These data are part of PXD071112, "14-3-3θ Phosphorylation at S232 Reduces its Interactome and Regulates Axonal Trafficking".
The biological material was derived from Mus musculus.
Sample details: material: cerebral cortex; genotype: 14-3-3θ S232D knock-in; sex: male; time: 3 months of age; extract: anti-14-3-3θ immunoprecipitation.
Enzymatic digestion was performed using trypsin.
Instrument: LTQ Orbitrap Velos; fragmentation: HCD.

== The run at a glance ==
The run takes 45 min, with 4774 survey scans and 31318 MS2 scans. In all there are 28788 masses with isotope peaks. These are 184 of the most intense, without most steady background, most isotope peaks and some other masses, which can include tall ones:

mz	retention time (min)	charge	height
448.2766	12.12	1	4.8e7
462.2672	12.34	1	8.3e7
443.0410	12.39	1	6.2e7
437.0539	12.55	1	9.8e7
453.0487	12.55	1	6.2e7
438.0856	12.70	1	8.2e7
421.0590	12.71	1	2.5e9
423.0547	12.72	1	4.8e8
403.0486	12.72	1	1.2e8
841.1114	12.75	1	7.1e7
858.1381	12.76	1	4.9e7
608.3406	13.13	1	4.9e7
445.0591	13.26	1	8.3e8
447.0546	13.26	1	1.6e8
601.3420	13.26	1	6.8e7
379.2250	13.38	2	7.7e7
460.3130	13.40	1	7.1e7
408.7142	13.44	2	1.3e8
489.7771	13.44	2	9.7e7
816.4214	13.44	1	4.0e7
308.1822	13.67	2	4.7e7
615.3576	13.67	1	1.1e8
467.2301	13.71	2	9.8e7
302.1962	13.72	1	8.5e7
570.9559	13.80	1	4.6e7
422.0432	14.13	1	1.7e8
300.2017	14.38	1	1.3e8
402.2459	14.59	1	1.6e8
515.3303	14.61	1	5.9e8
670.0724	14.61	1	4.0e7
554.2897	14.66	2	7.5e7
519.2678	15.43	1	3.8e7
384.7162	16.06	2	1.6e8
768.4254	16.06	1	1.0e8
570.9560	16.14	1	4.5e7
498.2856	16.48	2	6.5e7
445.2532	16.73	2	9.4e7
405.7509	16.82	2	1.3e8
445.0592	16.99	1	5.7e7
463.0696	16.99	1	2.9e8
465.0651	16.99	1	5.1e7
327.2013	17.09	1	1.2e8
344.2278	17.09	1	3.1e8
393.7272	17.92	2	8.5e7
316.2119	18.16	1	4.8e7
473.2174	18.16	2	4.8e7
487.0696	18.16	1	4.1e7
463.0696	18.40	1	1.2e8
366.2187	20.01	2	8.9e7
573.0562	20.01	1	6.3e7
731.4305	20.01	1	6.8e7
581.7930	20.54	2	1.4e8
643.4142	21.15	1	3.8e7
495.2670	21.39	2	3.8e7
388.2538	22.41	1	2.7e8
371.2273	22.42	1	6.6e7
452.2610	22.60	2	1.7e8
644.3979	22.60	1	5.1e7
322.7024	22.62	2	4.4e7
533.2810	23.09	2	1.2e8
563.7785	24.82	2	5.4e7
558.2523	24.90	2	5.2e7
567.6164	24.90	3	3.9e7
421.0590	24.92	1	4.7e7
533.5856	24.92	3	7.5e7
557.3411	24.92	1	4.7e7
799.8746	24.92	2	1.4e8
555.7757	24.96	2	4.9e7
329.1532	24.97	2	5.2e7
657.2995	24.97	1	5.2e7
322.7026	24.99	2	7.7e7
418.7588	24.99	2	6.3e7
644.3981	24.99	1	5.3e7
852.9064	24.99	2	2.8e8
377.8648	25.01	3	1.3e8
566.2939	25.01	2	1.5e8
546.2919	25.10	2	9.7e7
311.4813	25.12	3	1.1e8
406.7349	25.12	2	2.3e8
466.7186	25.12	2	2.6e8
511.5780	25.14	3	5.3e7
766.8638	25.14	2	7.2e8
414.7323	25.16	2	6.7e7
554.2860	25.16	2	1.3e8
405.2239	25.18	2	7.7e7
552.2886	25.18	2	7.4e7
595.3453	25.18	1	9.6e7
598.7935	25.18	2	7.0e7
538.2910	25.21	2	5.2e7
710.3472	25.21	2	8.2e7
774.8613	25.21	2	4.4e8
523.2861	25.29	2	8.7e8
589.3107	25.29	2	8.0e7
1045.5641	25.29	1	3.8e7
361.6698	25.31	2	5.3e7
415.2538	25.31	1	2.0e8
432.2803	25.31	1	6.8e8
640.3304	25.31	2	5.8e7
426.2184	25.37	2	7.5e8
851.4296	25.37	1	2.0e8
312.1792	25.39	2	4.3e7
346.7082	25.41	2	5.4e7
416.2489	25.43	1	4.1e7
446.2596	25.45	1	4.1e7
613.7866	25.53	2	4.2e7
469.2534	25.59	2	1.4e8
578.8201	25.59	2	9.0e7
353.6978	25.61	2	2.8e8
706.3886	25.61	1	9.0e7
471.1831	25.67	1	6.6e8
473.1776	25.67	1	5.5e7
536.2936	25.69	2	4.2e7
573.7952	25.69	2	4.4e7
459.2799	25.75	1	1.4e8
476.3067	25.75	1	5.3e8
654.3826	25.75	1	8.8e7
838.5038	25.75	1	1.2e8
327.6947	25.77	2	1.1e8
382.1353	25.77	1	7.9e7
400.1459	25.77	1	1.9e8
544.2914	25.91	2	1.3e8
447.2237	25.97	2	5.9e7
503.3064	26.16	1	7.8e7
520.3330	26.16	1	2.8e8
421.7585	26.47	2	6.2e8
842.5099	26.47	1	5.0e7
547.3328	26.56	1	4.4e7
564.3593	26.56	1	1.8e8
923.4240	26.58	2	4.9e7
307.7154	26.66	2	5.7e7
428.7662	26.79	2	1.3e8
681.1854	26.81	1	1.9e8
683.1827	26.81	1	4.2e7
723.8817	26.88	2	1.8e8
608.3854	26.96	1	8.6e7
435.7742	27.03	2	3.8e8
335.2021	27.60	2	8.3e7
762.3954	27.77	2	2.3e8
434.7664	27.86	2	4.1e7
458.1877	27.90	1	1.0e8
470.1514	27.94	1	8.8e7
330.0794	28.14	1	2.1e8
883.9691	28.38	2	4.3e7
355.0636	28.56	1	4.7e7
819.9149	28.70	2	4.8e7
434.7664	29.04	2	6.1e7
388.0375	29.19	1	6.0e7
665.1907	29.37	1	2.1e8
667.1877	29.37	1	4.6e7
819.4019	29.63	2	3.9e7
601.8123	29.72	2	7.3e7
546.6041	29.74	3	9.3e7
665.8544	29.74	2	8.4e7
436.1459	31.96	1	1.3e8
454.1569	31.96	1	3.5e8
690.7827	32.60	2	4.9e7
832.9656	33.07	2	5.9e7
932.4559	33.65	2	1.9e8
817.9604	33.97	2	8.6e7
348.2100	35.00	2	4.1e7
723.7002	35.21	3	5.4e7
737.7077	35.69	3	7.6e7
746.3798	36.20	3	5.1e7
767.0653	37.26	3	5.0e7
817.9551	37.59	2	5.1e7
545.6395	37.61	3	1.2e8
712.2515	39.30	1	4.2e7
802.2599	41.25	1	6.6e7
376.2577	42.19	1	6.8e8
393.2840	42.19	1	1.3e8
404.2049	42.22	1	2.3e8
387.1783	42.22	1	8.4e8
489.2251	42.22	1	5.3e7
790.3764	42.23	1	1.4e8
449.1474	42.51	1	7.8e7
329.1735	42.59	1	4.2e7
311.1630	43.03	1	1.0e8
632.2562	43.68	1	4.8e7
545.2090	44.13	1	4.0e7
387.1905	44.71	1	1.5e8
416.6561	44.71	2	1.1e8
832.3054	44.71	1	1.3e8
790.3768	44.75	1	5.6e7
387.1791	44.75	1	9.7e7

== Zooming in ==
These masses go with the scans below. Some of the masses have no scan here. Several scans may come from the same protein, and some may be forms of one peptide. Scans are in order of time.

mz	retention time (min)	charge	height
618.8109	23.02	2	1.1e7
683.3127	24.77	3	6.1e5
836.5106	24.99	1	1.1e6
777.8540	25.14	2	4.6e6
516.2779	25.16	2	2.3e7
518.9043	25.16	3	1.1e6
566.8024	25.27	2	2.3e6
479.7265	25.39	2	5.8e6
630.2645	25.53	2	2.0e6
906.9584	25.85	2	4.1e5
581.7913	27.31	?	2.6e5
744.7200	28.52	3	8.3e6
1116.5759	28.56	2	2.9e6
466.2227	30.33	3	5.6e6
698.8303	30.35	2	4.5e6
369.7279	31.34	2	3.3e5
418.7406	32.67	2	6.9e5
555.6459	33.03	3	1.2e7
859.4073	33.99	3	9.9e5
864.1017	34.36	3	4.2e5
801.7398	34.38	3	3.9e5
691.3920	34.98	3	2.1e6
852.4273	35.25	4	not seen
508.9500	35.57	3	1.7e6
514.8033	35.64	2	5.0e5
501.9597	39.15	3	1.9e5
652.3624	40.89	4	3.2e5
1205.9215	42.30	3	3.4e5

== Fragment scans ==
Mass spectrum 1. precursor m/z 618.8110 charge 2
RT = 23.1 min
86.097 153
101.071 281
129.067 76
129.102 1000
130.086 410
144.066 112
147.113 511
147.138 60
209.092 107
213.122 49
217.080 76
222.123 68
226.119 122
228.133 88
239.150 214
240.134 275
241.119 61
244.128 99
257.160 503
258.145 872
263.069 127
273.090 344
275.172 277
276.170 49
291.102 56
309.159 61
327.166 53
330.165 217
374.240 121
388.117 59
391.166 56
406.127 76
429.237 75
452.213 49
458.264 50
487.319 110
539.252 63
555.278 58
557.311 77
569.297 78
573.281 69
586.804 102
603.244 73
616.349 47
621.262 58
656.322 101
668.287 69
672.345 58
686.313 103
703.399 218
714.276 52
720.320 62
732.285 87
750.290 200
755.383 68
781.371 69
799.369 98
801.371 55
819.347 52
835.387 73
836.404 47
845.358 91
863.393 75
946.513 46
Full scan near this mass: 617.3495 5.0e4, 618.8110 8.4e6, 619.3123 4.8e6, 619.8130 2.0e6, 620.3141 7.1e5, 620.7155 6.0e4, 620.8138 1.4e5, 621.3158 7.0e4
Interpretation: [Acetyl]-TM[Oxidation]DKSELVQK
Confidence: 99%
Other contenders: none
Protein: 14-3-3 protein beta/alpha (Ywhab, Q9CQV8)
Peak annotations: immonium L/I 86.097; immonium Q 101.071; y1-H2O 129.102; y1-NH3 130.086; b1 144.066; y1 147.113; int(SE) 217.080; int(VQ) 228.133; int(DK) 244.128; y2-H2O 257.160; y2-NH3 258.145; int(M[Oxidation]D) 263.069; b2-H2O 273.090; y2 275.172; b2 291.102; int(SEL) 330.165; y3 374.240; b3-H2O 388.117; int(M[Oxidation]DK) 391.166; b3 406.127; int(SELV) 429.237; int(KSEL) 458.264; y4 487.319; b5-H2O 603.244; b5 621.262; y6 703.399; b6-H2O 732.285; b6 750.290; a7 835.387; b7-H2O 845.358; b7 863.393; y8 946.513

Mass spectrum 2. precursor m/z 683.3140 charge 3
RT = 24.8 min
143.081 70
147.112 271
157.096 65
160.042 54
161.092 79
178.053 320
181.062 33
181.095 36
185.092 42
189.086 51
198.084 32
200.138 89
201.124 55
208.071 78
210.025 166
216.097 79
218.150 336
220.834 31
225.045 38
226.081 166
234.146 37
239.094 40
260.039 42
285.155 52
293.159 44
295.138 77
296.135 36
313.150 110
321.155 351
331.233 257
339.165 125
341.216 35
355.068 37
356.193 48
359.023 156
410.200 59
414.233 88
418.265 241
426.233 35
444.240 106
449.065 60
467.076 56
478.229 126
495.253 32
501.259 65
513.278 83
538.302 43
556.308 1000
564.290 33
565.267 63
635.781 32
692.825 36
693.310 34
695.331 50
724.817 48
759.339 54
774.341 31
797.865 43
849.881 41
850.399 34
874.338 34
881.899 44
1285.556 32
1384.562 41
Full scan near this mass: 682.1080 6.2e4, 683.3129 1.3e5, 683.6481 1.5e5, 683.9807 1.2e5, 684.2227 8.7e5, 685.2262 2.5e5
Interpretation: STPSQVTSEEKDGHSPM[Oxidation]SK
Confidence: 35%
Other contenders: none
Protein: Microtubule-associated protein 1A (Map1a, Q9QYR6), if the peptide is right
Peak annotations: y1 147.112; a2 161.092; b2 189.086; y2 234.146; y4-CH4SO 414.233; y4 478.229; y5 565.267; y13++ 724.817; y7 759.339; y14++ 774.341; y16++ 881.899

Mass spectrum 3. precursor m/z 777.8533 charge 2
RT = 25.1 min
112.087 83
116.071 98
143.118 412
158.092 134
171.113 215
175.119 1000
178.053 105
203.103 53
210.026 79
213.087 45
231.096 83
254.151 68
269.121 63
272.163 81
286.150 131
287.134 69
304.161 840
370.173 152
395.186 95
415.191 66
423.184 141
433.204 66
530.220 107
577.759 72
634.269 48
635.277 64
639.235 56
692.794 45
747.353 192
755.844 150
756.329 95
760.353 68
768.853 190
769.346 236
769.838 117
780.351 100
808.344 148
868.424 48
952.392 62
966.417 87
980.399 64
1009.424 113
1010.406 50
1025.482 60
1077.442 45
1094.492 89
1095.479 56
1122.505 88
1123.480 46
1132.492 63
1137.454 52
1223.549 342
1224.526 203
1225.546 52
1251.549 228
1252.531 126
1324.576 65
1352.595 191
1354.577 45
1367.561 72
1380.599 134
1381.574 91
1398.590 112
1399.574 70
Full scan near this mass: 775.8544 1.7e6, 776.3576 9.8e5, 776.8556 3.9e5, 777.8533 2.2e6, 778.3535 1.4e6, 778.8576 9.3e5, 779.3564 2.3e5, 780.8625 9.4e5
Interpretation: AVTEQGAELSNEER plus a sodium ion in place of a proton (+21.982 Da), site not determined
Confidence: 90%
Other contenders: none
Protein: 14-3-3 protein theta (Ywhaq, P68254)
Peak annotations: immonium R-NH3 112.087; a2 143.118; y1-NH3 158.092; b2 171.113; y1 175.119; b3-H2O 254.151; b3 272.163; y2-H2O 286.150; y2-NH3 287.134; y2 304.161; y3-H2O 415.191; b4 423.184; y3 433.204; y4-NH3 530.220; y12++ 692.794; y6 747.353; precursor-H2O++ 768.853; precursor-NH3++ 769.346; a8 780.351; b8 808.344; b11 1122.505; a12 1223.549; b12 1251.549; a13 1352.595; y12-NH3 1367.561; b13 1380.599

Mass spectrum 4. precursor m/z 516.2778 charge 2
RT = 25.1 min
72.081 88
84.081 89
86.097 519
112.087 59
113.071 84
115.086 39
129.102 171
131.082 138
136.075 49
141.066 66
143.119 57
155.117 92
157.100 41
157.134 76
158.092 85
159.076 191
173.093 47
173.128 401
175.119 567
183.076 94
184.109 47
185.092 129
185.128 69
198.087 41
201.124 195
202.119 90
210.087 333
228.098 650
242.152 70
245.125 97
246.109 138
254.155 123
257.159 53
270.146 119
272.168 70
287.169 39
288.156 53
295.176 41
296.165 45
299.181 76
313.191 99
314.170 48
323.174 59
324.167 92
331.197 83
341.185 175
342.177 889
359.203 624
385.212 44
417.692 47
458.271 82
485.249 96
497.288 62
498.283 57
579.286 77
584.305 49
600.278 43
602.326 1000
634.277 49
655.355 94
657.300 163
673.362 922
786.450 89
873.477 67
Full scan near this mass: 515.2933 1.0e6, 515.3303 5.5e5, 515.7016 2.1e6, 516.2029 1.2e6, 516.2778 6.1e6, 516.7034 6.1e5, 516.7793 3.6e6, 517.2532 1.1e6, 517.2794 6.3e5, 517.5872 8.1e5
Interpretation: ASSLASGVPSR
Confidence: 99%
Other contenders: none
Peak annotations: immonium V 72.081; immonium L/I 86.097; immonium R-NH3 112.087; a2 131.082; b2-H2O 141.066; int(LA-CO) 157.134; y1-NH3 158.092; b2 159.076; int(SL-CO) 173.128; y1 175.119; int(PS) 185.092; int(LA) 185.128; int(SL) 201.124; b3-H2O 228.098; y2-NH3 245.125; b3 246.109; int(SSL-H2O) 270.146; int(SSL) 288.156; b4-H2O 341.185; y3-NH3 342.177; y3 359.203; y8-NH3++ 385.212; y4 458.271; y5-H2O 497.288; y6 602.326; y7-H2O 655.355; y8 786.450; y9 873.477

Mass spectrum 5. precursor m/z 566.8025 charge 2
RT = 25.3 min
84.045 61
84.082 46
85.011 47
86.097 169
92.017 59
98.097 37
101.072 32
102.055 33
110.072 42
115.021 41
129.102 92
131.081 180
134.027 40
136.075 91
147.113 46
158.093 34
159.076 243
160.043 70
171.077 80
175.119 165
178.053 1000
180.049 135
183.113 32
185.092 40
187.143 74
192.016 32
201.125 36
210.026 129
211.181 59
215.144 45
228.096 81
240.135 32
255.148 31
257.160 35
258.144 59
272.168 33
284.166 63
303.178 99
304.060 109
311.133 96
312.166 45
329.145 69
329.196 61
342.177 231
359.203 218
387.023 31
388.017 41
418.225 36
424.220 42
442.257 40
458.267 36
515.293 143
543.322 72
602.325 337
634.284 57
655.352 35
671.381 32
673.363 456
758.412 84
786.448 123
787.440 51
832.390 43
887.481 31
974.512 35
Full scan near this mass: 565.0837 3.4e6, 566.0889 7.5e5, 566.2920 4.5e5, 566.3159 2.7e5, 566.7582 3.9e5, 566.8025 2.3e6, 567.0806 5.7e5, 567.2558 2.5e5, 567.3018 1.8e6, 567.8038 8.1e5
Relative to scan 4, the neutral mass is about 101.05 Da heavier. The peaks in common include scan 4's y1, y3, y4, y6 and y8.
Interpretation: TASSLASGVPSR
Confidence: 99%
Other contenders: none
Peak annotations: immonium L/I 86.097; y1-NH3 158.093; y1 175.119; b4-H2O 329.145; y3-NH3 342.177; y3 359.203; y4 458.267; y5 515.293; y6 602.325; y7-H2O 655.352; y7 673.363; y8 786.448

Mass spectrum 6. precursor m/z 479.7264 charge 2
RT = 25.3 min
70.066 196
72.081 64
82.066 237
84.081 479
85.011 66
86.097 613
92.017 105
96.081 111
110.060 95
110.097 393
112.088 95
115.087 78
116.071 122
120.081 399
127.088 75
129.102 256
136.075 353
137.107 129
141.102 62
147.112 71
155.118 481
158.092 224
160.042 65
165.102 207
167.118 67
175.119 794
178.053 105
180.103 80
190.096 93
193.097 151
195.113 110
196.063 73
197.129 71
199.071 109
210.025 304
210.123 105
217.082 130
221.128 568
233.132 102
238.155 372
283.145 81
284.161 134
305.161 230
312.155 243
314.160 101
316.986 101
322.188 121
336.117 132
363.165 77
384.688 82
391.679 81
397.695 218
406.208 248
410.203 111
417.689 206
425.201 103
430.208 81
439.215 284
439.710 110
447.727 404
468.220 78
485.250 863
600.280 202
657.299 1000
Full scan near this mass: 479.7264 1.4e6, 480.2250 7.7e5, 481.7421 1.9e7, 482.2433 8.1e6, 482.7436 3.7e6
Interpretation: [Delta:H(2)C(2)]-M[Oxidation]KGDYFR
Confidence: 70%
Other contenders: none
Protein: 14-3-3 protein theta (Ywhaq, P68254) (or a close relative), if the peptide is right
Peak annotations: immonium K-NH3 84.081; immonium R-NH3 112.088; immonium F 120.081; immonium Y 136.075; y1-NH3 158.092; y1 175.119; b2-CH4SO 238.155; y2-NH3 305.161; y2 322.188; int(GDY) 336.117; y6-NH3++ 384.688; b4-CH4SO 410.203; precursor-CH4SO++ 447.727; y3-NH3 468.220; y3 485.250; y4 600.280; y5 657.299

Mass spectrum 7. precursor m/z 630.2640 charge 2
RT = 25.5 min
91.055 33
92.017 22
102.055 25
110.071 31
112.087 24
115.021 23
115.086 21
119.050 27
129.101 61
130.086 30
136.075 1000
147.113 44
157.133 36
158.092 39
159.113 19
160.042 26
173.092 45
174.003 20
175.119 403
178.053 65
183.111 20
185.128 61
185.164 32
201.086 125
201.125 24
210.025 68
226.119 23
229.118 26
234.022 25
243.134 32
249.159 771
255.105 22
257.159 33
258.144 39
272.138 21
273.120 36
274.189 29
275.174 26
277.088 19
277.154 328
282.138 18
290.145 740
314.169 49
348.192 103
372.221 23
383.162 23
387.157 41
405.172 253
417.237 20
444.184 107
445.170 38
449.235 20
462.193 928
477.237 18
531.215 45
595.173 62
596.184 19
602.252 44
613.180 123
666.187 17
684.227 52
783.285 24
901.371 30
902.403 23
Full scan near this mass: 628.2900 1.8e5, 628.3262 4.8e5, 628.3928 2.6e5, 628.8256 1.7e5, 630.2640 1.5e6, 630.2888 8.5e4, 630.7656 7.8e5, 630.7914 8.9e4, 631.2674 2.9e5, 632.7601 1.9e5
Interpretation: YLAEVAC[Trioxidation]GDDR
Confidence: 90%
Other contenders: none
Protein: 14-3-3 protein theta (Ywhaq, P68254)
Peak annotations: immonium E 102.055; immonium R-NH3 112.087; immonium Y 136.075; int(LA-CO) 157.133; y1-NH3 158.092; int(AE-CO) 173.092; y1 175.119; int(LA) 185.128; int(AE) 201.086; int(EV-CO) 201.125; int(EV) 229.118; a2 249.159; y2-H2O 272.138; y2-NH3 273.120; b2 277.154; y2 290.145; int(LAE) 314.169; b3 348.192; y3-H2O 387.157; y3 405.172; y4-H2O 444.184; y4-NH3 445.170; a4 449.235; y4 462.193; b4 477.237; y5-H2O 595.173; y5 613.180; y6 684.227; y7 783.285

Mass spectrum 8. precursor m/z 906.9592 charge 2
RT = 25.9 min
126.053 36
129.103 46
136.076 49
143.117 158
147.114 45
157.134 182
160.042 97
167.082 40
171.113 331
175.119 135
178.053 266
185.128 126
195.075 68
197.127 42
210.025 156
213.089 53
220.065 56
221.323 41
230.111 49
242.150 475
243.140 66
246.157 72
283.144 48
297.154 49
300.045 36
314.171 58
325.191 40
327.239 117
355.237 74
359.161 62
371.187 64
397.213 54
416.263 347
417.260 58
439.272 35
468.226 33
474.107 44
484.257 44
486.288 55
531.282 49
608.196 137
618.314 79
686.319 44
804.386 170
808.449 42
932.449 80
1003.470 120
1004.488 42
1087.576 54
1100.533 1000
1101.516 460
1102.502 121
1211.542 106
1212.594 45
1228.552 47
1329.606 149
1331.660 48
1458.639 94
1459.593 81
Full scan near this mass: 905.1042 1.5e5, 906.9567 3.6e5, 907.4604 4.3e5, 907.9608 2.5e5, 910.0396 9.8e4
Interpretation: AVAIETQPAQGESDAVAR
Confidence: 99%
Other contenders: none
Protein: Microtubule-associated protein 6 (Map6, Q7TSJ2)
Peak annotations: a2 143.117; int(AI-CO) 157.134; b2 171.113; y1 175.119; int(AI) 185.128; int(TQ) 230.111; b3 242.150; y2 246.157; int(QPA) 297.154; int(AIE) 314.171; a4 327.239; b4 355.237; y4 416.263; y5 531.282; y6 618.314; y8 804.386; y9 932.449; y10 1003.470; y11 1100.533; y12-NH3 1211.542

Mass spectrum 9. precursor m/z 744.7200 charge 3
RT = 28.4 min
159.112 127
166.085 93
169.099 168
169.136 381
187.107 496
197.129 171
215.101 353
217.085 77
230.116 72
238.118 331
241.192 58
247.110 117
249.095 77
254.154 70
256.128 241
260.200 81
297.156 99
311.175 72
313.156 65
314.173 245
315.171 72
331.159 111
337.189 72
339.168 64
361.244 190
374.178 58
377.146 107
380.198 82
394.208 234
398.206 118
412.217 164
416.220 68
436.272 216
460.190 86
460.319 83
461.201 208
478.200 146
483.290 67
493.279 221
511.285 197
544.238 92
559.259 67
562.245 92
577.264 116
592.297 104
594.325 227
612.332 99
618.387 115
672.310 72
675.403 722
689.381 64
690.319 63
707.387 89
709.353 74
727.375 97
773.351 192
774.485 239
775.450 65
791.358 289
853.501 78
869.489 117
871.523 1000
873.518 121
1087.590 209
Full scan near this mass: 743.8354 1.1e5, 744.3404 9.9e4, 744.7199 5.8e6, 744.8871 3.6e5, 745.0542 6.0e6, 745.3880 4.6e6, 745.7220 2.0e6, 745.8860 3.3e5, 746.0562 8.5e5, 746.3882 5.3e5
Interpretation: DVVM[Oxidation]TQTPASVSEPVGGTVTIK
Confidence: 99%
Other contenders: none
Peak annotations: a2 187.107; int(PV) 197.129; b2 215.101; int(PAS-H2O) 238.118; int(VM[Oxidation]) 247.110; int(PAS) 256.128; y2 260.200; b3 314.173; int(TQT) 331.159; y3 361.244; int(M[Oxidation]TQ) 377.146; int(QTPA) 398.206; int(PVGGT) 412.217; y9++ 436.272; y4 460.319; b4 461.201; int(M[Oxidation]TQT) 478.200; int(PVGGTV) 511.285; b5-H2O 544.238; b5 562.245; y6 618.387; b6-H2O 672.310; y7 675.403; b6 690.319; b7-H2O 773.351; y8 774.485; b7 791.358; y9-H2O 853.501; y9 871.523; y11 1087.590

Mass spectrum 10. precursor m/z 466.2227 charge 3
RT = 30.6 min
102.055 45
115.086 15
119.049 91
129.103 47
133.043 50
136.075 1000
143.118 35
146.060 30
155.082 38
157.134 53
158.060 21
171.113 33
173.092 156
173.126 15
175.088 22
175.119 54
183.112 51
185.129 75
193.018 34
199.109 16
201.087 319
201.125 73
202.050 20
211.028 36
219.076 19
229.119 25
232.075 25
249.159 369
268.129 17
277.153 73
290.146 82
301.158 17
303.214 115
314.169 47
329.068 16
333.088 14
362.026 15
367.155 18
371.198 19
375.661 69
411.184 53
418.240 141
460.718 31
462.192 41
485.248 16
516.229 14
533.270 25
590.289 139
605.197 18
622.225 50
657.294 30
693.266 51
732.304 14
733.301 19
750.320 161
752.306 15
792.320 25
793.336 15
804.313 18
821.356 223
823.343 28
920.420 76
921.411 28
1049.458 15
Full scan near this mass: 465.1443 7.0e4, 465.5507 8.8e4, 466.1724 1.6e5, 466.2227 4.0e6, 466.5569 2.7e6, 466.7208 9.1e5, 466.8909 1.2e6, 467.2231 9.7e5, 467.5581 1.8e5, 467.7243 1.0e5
Relative to scan 7, this peptide measures about 137.13 Da heavier. Shared peaks include that scan's b2. Shifted by that mass: that scan's y5 to 750.320 (y6 here), y6 to 821.356 (y7 here), y7 to 920.420 (y8 here).
Interpretation: YLAEVAC[Carbamidomethyl]GDDRK
Confidence: 99%
Other contenders: none
Protein: 14-3-3 protein theta (Ywhaq, P68254)
Peak annotations: immonium E 102.055; y1-H2O 129.103; immonium C(cam) 133.043; immonium Y 136.075; int(VA-CO) 143.118; int(LA-CO) 157.134; int(VA) 171.113; int(AE-CO) 173.092; int(LA) 185.129; int(AE) 201.087; int(EV-CO) 201.125; int(EV) 229.119; int(AC[Carbamidomethyl]) 232.075; a2 249.159; b2 277.153; y2 303.214; int(LAE) 314.169; int(C[Carbamidomethyl]GD) 333.088; y6-NH3++ 367.155; y6++ 375.661; y7++ 411.184; y3 418.240; y8++ 460.718; y9-H2O++ 516.229; y4 533.270; y5 590.289; y6-H2O 732.304; y6-NH3 733.301; y6 750.320; y7 821.356; y8 920.420; y9 1049.458

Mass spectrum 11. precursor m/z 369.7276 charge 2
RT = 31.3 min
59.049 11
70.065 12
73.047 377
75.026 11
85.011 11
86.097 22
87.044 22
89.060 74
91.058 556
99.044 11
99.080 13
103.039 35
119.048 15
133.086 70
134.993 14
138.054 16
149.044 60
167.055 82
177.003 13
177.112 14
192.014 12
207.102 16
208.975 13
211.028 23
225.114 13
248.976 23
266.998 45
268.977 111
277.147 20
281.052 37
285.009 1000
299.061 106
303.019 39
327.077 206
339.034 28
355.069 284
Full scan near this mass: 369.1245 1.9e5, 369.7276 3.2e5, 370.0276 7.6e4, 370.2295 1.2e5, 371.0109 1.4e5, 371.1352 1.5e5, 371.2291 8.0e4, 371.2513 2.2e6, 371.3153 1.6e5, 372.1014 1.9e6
Interpretation: no reliable match

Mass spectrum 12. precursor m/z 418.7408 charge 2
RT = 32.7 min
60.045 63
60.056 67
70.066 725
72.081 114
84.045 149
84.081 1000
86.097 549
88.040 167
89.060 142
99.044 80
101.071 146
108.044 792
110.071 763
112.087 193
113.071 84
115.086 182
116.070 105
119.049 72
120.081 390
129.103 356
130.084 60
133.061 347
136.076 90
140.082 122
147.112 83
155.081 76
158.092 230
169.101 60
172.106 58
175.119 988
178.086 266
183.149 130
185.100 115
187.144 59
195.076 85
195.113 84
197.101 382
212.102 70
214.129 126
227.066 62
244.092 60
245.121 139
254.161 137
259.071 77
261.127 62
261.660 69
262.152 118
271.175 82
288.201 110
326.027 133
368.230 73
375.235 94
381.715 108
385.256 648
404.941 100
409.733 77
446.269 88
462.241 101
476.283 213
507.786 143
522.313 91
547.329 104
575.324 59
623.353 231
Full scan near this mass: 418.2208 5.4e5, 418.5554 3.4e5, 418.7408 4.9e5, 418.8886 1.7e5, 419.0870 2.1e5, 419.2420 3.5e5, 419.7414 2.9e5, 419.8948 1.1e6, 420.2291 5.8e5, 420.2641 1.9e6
Interpretation: GRFTISR
Confidence: 90%
Other contenders: none
Protein: Ighg protein (Ighg, Q91Z05)
Peak annotations: immonium S 60.045; immonium L/I 86.097; immonium R-NH3 112.087; immonium F 120.081; y1-NH3 158.092; y1 175.119; b2-NH3 197.101; b2 214.129; y2-NH3 245.121; y2 262.152; y3 375.235; y6-NH3++ 381.715; precursor-H2O++ 409.733; b4 462.241; y4 476.283; b5 575.324; y5 623.353

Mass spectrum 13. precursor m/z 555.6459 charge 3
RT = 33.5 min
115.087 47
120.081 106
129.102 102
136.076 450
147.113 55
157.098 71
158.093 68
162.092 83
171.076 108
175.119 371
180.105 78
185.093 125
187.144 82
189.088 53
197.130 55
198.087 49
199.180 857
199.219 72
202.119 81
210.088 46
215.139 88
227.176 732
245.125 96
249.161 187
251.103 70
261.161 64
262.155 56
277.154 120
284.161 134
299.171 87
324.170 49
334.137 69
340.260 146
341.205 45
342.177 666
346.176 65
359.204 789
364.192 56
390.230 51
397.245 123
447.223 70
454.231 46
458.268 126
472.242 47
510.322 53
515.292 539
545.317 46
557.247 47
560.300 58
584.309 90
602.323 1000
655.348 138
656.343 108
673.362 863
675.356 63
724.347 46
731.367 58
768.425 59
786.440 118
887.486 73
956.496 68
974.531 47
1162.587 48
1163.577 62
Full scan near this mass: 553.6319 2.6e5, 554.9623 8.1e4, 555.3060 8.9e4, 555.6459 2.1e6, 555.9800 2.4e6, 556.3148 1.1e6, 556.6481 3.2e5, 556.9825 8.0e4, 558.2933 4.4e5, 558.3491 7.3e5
Interpretation: LLIYSTSTLASGVPSR
Confidence: 75%
Other contenders: none
Peak annotations: int(GV-CO) 129.102; immonium Y 136.076; int(GV) 157.098; y1-NH3 158.093; int(ST-H2O) 171.076; y1 175.119; y3++ 180.105; int(PS) 185.093; int(TL-CO) 187.144; int(ST) 189.088; int(VP) 197.130; a2 199.180; int(TL) 215.139; b2 227.176; y2-NH3 245.125; int(IY-CO) 249.161; int(YS) 251.103; y2 262.155; int(IY) 277.154; int(VPS) 284.161; b3 340.260; y3-NH3 342.177; y3 359.204; y4 458.268; y5 515.292; y6-H2O 584.309; y6 602.323; y7-H2O 655.348; y7-NH3 656.343; y7 673.362; y8-H2O 768.425; y8 786.440; y9 887.486; y10 974.531; y12 1162.587

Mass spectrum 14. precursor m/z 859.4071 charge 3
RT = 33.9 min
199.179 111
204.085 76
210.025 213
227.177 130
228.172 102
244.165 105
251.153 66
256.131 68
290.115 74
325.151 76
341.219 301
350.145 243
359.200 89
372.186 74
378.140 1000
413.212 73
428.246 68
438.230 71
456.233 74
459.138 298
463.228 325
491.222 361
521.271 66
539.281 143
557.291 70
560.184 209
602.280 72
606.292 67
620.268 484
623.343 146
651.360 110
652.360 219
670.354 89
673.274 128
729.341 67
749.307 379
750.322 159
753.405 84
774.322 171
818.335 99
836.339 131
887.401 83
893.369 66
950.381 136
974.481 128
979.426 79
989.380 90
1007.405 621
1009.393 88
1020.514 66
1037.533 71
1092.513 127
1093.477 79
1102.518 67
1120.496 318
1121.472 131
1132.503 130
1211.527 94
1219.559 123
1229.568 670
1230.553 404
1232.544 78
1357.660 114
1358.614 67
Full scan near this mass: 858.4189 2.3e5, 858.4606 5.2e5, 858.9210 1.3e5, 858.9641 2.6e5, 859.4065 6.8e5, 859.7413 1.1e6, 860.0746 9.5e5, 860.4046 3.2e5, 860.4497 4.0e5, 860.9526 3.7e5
Interpretation: LYFSDATLDKIERC[Carbamidomethyl]EYDGSHR picked at isotope +1
Confidence: 60%
Other contenders: none
Protein: Prolow-density lipoprotein receptor-related protein 1 (Lrp1, Q91ZX7), if the peptide is right
Peak annotations: y4 456.233; b19++ 1132.503

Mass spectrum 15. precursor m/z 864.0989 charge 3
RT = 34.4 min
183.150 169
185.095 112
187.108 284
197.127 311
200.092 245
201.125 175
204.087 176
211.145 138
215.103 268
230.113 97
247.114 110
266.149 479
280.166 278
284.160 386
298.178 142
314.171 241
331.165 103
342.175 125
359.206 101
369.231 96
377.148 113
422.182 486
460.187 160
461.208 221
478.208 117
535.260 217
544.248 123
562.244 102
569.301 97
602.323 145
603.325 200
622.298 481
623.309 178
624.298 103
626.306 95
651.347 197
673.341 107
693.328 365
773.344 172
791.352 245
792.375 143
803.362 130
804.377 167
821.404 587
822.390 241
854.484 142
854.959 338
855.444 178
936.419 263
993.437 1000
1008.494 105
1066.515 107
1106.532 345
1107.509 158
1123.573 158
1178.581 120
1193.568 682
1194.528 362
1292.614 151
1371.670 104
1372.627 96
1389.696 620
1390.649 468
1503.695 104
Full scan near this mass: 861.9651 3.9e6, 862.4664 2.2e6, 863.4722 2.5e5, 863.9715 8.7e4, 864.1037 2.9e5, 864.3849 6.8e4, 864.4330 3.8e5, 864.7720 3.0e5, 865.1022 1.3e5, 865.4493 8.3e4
Interpretation: DVVM[Oxidation]TQTPLSLPVSLGDQASISC[Carbamidomethyl]R
Confidence: 99%
Other contenders: none
Protein: Ig kappa chain V-II region 26-10 (P01631)
Peak annotations: int(PL-CO) 183.150; a2 187.108; int(PV) 197.127; int(LS) 201.125; int(PL) 211.145; b2 215.103; int(TQ) 230.113; int(PVS-H2O) 266.149; int(PLS-H2O) 280.166; int(PVS) 284.160; int(PLS) 298.178; b3 314.171; int(M[Oxidation]TQ) 377.148; y3 422.182; b4 461.208; y4 535.260; b5-H2O 544.248; b5 562.244; y5 622.298; y6 693.328; b7-H2O 773.344; b7 791.352; y7-NH3 804.377; y7 821.404; y8 936.419; y9 993.437; y10 1106.532; y11 1193.568; y12 1292.614; y13-H2O 1371.670; y13-NH3 1372.627; y13 1389.696

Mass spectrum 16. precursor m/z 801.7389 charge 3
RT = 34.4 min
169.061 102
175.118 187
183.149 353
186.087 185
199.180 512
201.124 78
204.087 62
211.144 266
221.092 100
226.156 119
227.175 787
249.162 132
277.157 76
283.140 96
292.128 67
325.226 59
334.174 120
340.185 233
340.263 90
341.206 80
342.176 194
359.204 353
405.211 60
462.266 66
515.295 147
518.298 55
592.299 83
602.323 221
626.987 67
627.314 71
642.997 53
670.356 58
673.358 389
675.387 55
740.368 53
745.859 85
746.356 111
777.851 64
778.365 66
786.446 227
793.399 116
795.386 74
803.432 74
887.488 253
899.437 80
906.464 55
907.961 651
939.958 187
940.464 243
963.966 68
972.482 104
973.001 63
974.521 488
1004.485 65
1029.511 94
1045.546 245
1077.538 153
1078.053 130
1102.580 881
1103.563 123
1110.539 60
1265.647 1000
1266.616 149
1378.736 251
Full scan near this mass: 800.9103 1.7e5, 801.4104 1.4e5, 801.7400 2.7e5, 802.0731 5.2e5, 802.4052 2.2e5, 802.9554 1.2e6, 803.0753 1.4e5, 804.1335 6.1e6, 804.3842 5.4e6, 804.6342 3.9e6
Interpretation: GQPLEPKVYTM[Oxidation]GPP[Oxidation]REELSSR
Confidence: 15%
Other contenders: GQPLEPKVYTM[Oxidation]GP[Oxidation]PREELSSR (10%); GQPLEP[Oxidation]KVYTM[Oxidation]GPPREELSSR (5%)
Too few site-determining ions to place the modification firmly.
Peak annotations, taking the likeliest candidate: b2-NH3 169.061; y1 175.118; b2 186.087; b3 283.140; y4 462.266; y13-CH4SO++ 745.859; y13-CH4SO++ 13C 746.356; y13++ 777.851; y16++ 939.958; y16++ 13C 940.464; y8-NH3 972.482; y17++ 1004.485

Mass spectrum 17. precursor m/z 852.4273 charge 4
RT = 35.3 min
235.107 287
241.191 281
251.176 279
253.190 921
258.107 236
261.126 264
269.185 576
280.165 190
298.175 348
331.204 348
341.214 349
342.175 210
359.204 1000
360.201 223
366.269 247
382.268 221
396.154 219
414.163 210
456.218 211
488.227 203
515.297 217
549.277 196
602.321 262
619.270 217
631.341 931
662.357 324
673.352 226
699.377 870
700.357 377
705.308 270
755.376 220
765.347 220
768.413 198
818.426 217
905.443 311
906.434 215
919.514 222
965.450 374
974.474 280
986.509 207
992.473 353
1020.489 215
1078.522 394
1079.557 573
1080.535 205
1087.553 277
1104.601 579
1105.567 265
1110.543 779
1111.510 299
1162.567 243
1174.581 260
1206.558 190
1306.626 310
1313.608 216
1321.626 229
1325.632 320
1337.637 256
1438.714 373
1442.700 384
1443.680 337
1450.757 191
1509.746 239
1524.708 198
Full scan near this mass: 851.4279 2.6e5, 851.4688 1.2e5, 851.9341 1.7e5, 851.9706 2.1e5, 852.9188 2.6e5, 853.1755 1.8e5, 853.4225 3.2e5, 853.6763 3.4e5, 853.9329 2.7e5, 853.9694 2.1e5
Interpretation: ATVGFDNISISLDC[Carbamidomethyl]YLTISGEEKM[Oxidation]SLNSVPK picked at isotope +2
Confidence: 20%
Other contenders: AM[Oxidation]NMRYSDRTNIISKPVPQTLIMAYDYAK (10%)
The evidence is split between these peptides.
Protein: ALK tyrosine kinase receptor (Alk, P97793), if the peptide is right
Peak annotations, taking the likeliest candidate: b7 705.308; y15++ 818.426; b9 905.443; b11-H2O 1087.553; b11 1105.567

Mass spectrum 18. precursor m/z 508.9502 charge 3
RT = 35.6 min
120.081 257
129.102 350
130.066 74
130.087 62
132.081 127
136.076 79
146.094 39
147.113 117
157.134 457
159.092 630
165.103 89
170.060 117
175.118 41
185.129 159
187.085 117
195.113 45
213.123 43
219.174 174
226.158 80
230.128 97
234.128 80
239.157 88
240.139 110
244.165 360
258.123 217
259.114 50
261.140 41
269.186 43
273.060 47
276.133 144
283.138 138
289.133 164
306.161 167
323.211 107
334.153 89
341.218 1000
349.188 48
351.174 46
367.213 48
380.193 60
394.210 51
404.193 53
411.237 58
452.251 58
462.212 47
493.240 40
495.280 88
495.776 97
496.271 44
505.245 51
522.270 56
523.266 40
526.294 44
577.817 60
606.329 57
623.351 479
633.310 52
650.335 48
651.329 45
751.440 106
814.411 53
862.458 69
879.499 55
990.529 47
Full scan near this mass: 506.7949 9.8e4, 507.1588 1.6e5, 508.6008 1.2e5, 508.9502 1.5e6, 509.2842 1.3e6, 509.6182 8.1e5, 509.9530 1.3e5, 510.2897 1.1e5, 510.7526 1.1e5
Interpretation: LAWFQQKPGQPPK
Confidence: 99%
Other contenders: none
Peak annotations: immonium F 120.081; y1-H2O 129.102; y1-NH3 130.087; y1 147.113; a2 157.134; immonium W 159.092; b2 185.129; int(PP) 195.113; int(AW-CO) 230.128; y2 244.165; int(AW) 258.123; int(FQ) 276.133; int(PGQ) 283.138; int(WF-CO) 306.161; int(WF) 334.153; y3 341.218; int(PGQP) 380.193; int(FQQ) 404.193; int(QKPG) 411.237; y4-NH3 452.251; int(WFQ) 462.212; y9-NH3++ 495.776; y5 526.294; y10++ 577.817; y6-NH3 606.329; y6 623.351; y7 751.440; y8 879.499; y9-NH3 990.529

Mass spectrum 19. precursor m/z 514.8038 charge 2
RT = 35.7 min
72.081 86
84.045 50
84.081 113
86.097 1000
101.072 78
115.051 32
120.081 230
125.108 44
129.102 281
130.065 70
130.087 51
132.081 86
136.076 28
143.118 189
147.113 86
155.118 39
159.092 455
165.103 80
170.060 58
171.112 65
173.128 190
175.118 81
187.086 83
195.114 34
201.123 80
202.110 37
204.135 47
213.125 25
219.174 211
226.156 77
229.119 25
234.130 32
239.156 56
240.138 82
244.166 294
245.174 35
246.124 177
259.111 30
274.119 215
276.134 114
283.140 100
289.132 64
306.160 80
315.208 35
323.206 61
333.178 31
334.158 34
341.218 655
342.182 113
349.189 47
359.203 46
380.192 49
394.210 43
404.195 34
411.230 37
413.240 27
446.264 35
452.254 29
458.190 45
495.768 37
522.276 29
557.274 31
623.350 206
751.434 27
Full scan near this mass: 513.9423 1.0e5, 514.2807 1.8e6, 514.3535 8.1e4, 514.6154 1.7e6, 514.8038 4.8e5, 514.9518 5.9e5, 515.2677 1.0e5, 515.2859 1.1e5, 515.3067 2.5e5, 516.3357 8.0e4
Interpretation: AVLDALLEGK
Confidence: 95%
Other contenders: none
Protein: Microtubule-associated protein 1A (Map1a, Q9QYR6) (or a close relative)
Peak annotations: immonium V 72.081; immonium E-H2O 84.045; immonium K-NH3 84.081; immonium L/I 86.097; y1-H2O 129.102; y1-NH3 130.087; a2 143.118; y1 147.113; b2 171.112; y2 204.135; y3 333.178; int(LDAL) 413.240; y4 446.264; b5-H2O 452.254

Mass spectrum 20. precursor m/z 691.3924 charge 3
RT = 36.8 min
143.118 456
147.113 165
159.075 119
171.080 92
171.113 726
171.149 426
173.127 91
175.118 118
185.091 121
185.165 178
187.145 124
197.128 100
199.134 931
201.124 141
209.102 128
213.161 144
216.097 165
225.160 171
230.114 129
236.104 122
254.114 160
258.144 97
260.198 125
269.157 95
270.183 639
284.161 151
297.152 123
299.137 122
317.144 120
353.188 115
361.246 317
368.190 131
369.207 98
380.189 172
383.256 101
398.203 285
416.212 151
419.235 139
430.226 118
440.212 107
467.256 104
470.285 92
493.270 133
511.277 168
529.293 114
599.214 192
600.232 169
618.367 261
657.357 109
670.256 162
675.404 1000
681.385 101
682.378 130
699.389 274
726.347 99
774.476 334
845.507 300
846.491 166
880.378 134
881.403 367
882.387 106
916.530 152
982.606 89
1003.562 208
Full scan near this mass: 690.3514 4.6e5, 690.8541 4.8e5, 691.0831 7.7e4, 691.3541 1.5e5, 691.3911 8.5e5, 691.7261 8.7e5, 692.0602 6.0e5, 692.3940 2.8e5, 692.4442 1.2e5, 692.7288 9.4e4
Interpretation: SQTVTKLRM[Oxidation]HFASPPILK picked at isotope +2
Confidence: 25%
Other contenders: none
Protein: Polypeptide N-acetylgalactosaminyltransferase 5 (Galnt5, Q8C102), if the peptide is right
Peak annotations: y1 147.113; y3++ 187.145; b2 216.097; y2 260.198; b3-H2O 299.137; b3 317.144; b4-H2O 398.203; b4 416.212

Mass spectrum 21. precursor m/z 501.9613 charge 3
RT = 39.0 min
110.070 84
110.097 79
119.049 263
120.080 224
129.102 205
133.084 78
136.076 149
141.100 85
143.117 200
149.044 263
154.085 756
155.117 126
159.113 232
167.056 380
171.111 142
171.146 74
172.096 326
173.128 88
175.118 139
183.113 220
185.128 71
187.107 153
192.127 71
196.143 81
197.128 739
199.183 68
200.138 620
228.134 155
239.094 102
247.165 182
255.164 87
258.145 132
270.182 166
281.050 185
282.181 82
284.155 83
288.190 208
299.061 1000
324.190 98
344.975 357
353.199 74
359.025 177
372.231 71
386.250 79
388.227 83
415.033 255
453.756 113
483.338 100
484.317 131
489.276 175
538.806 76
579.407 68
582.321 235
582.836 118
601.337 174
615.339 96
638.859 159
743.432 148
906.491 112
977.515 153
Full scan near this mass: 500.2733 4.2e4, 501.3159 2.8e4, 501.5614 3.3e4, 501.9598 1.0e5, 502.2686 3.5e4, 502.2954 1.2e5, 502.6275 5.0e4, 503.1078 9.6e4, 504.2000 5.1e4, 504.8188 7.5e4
Interpretation: NLLSVAYK[Methyl]NVVGGR
Confidence: 70%
Other contenders: none
Protein: 14-3-3 protein theta (Ywhaq, P68254), if the peptide is right
Peak annotations: immonium Y 136.076; y1 175.118; a2 200.138; b2 228.134; b3-NH3 324.190; y7++ 372.231; y4 388.227; y8++ 453.756; y9++ 489.276; y10++ 538.806; y11++ 582.321; y6 601.337; y12++ 638.859; y7 743.432; y8 906.491

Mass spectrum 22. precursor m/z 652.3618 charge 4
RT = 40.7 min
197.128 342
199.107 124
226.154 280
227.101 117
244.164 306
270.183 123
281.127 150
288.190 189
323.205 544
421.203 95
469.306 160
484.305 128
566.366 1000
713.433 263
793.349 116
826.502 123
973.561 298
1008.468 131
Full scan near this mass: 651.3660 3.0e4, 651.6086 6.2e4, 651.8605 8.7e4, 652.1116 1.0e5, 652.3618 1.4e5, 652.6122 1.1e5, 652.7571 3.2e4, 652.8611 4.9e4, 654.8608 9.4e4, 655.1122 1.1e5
Interpretation: no peptide assigned

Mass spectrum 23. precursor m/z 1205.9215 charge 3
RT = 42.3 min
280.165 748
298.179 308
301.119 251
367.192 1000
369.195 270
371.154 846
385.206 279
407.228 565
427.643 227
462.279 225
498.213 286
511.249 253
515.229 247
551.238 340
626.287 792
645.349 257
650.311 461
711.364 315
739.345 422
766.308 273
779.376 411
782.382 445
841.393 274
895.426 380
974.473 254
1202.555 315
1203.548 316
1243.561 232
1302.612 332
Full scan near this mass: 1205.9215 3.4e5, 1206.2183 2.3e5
Interpretation: NEGHEEKPLPPAQSQTQEGGPAAGKASGADQRDTR picked at isotope +1
Confidence: 45%
Other contenders: none
Protein: Microtubule-associated protein 6 (Map6, Q7TSJ2), if the peptide is right
Peak annotations: b3 301.119; b12++ 650.311; y16++ 779.376

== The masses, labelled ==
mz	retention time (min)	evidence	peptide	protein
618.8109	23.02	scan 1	[Acetyl]-TM[Oxidation]DKSELVQK	Ywhab
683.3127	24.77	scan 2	STPSQVTSEEKDGHSPM[Oxidation]SK (only a guess)	Map1a, if the peptide is right
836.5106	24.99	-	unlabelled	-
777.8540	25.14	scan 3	AVTEQGAELSNEER plus a sodium ion in place of a proton (+21.982 Da), site not determined	Ywhaq
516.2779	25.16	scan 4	ASSLASGVPSR	-
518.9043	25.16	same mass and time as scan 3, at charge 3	AVTEQGAELSNEER with a sodium ion in place of a proton (+21.982 Da) (unlocalised)	Ywhaq
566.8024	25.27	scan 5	TASSLASGVPSR	-
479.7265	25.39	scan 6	[Delta:H(2)C(2)]-M[Oxidation]KGDYFR (uncertain)	Ywhaq (or a close relative), if the peptide is right
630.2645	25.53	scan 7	YLAEVAC[Trioxidation]GDDR	Ywhaq
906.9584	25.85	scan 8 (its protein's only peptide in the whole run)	AVAIETQPAQGESDAVAR	Map6 (rests on one peptide)
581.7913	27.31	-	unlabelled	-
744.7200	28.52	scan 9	DVVM[Oxidation]TQTPASVSEPVGGTVTIK	-
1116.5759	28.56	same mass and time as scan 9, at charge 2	DVVM[Oxidation]TQTPASVSEPVGGTVTIK	-
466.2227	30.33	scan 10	YLAEVAC[Carbamidomethyl]GDDRK	Ywhaq
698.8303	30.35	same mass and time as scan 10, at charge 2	YLAEVAC[Carbamidomethyl]GDDRK	Ywhaq
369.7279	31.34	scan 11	unlabelled	-
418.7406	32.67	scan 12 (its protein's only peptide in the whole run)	GRFTISR	Ighg (rests on one peptide)
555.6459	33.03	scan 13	LLIYSTSTLASGVPSR (uncertain)	-
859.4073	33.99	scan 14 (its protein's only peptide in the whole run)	LYFSDATLDKIERC[Carbamidomethyl]EYDGSHR picked at isotope +1 (uncertain)	Lrp1, if the peptide is right (rests on one peptide)
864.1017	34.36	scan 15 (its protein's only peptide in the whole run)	DVVM[Oxidation]TQTPLSLPVSLGDQASISC[Carbamidomethyl]R	Ig kappa chain V-II region 26-10 (P01631) (rests on one peptide)
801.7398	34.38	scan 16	GQPLEPKVYTM[Oxidation]GPP[Oxidation]REELSSR (only a guess)	-
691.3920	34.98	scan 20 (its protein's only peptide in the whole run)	SQTVTKLRM[Oxidation]HFASPPILK picked at isotope +2 (only a guess)	Galnt5, if the peptide is right (rests on one peptide)
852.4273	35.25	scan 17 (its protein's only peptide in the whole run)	ATVGFDNISISLDC[Carbamidomethyl]YLTISGEEKM[Oxidation]SLNSVPK picked at isotope +2 (only a guess)	Alk, if the peptide is right (rests on one peptide)
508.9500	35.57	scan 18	LAWFQQKPGQPPK	-
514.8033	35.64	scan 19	AVLDALLEGK	Map1a (or a close relative)
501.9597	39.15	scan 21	NLLSVAYK[Methyl]NVVGGR (uncertain)	Ywhaq, if the peptide is right
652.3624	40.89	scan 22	unlabelled	-
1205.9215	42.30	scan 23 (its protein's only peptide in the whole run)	NEGHEEKPLPPAQSQTQEGGPAAGKASGADQRDTR picked at isotope +1 (only a guess)	Map6, if the peptide is right (rests on one peptide)

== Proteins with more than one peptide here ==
- Scans 3, 7 and 10: 3 peptides of 14-3-3 protein theta (Ywhaq, P68254). These scans cover residues 28-41 and 128-139 of its 245 residues. Scans 6 and 21 may belong here too.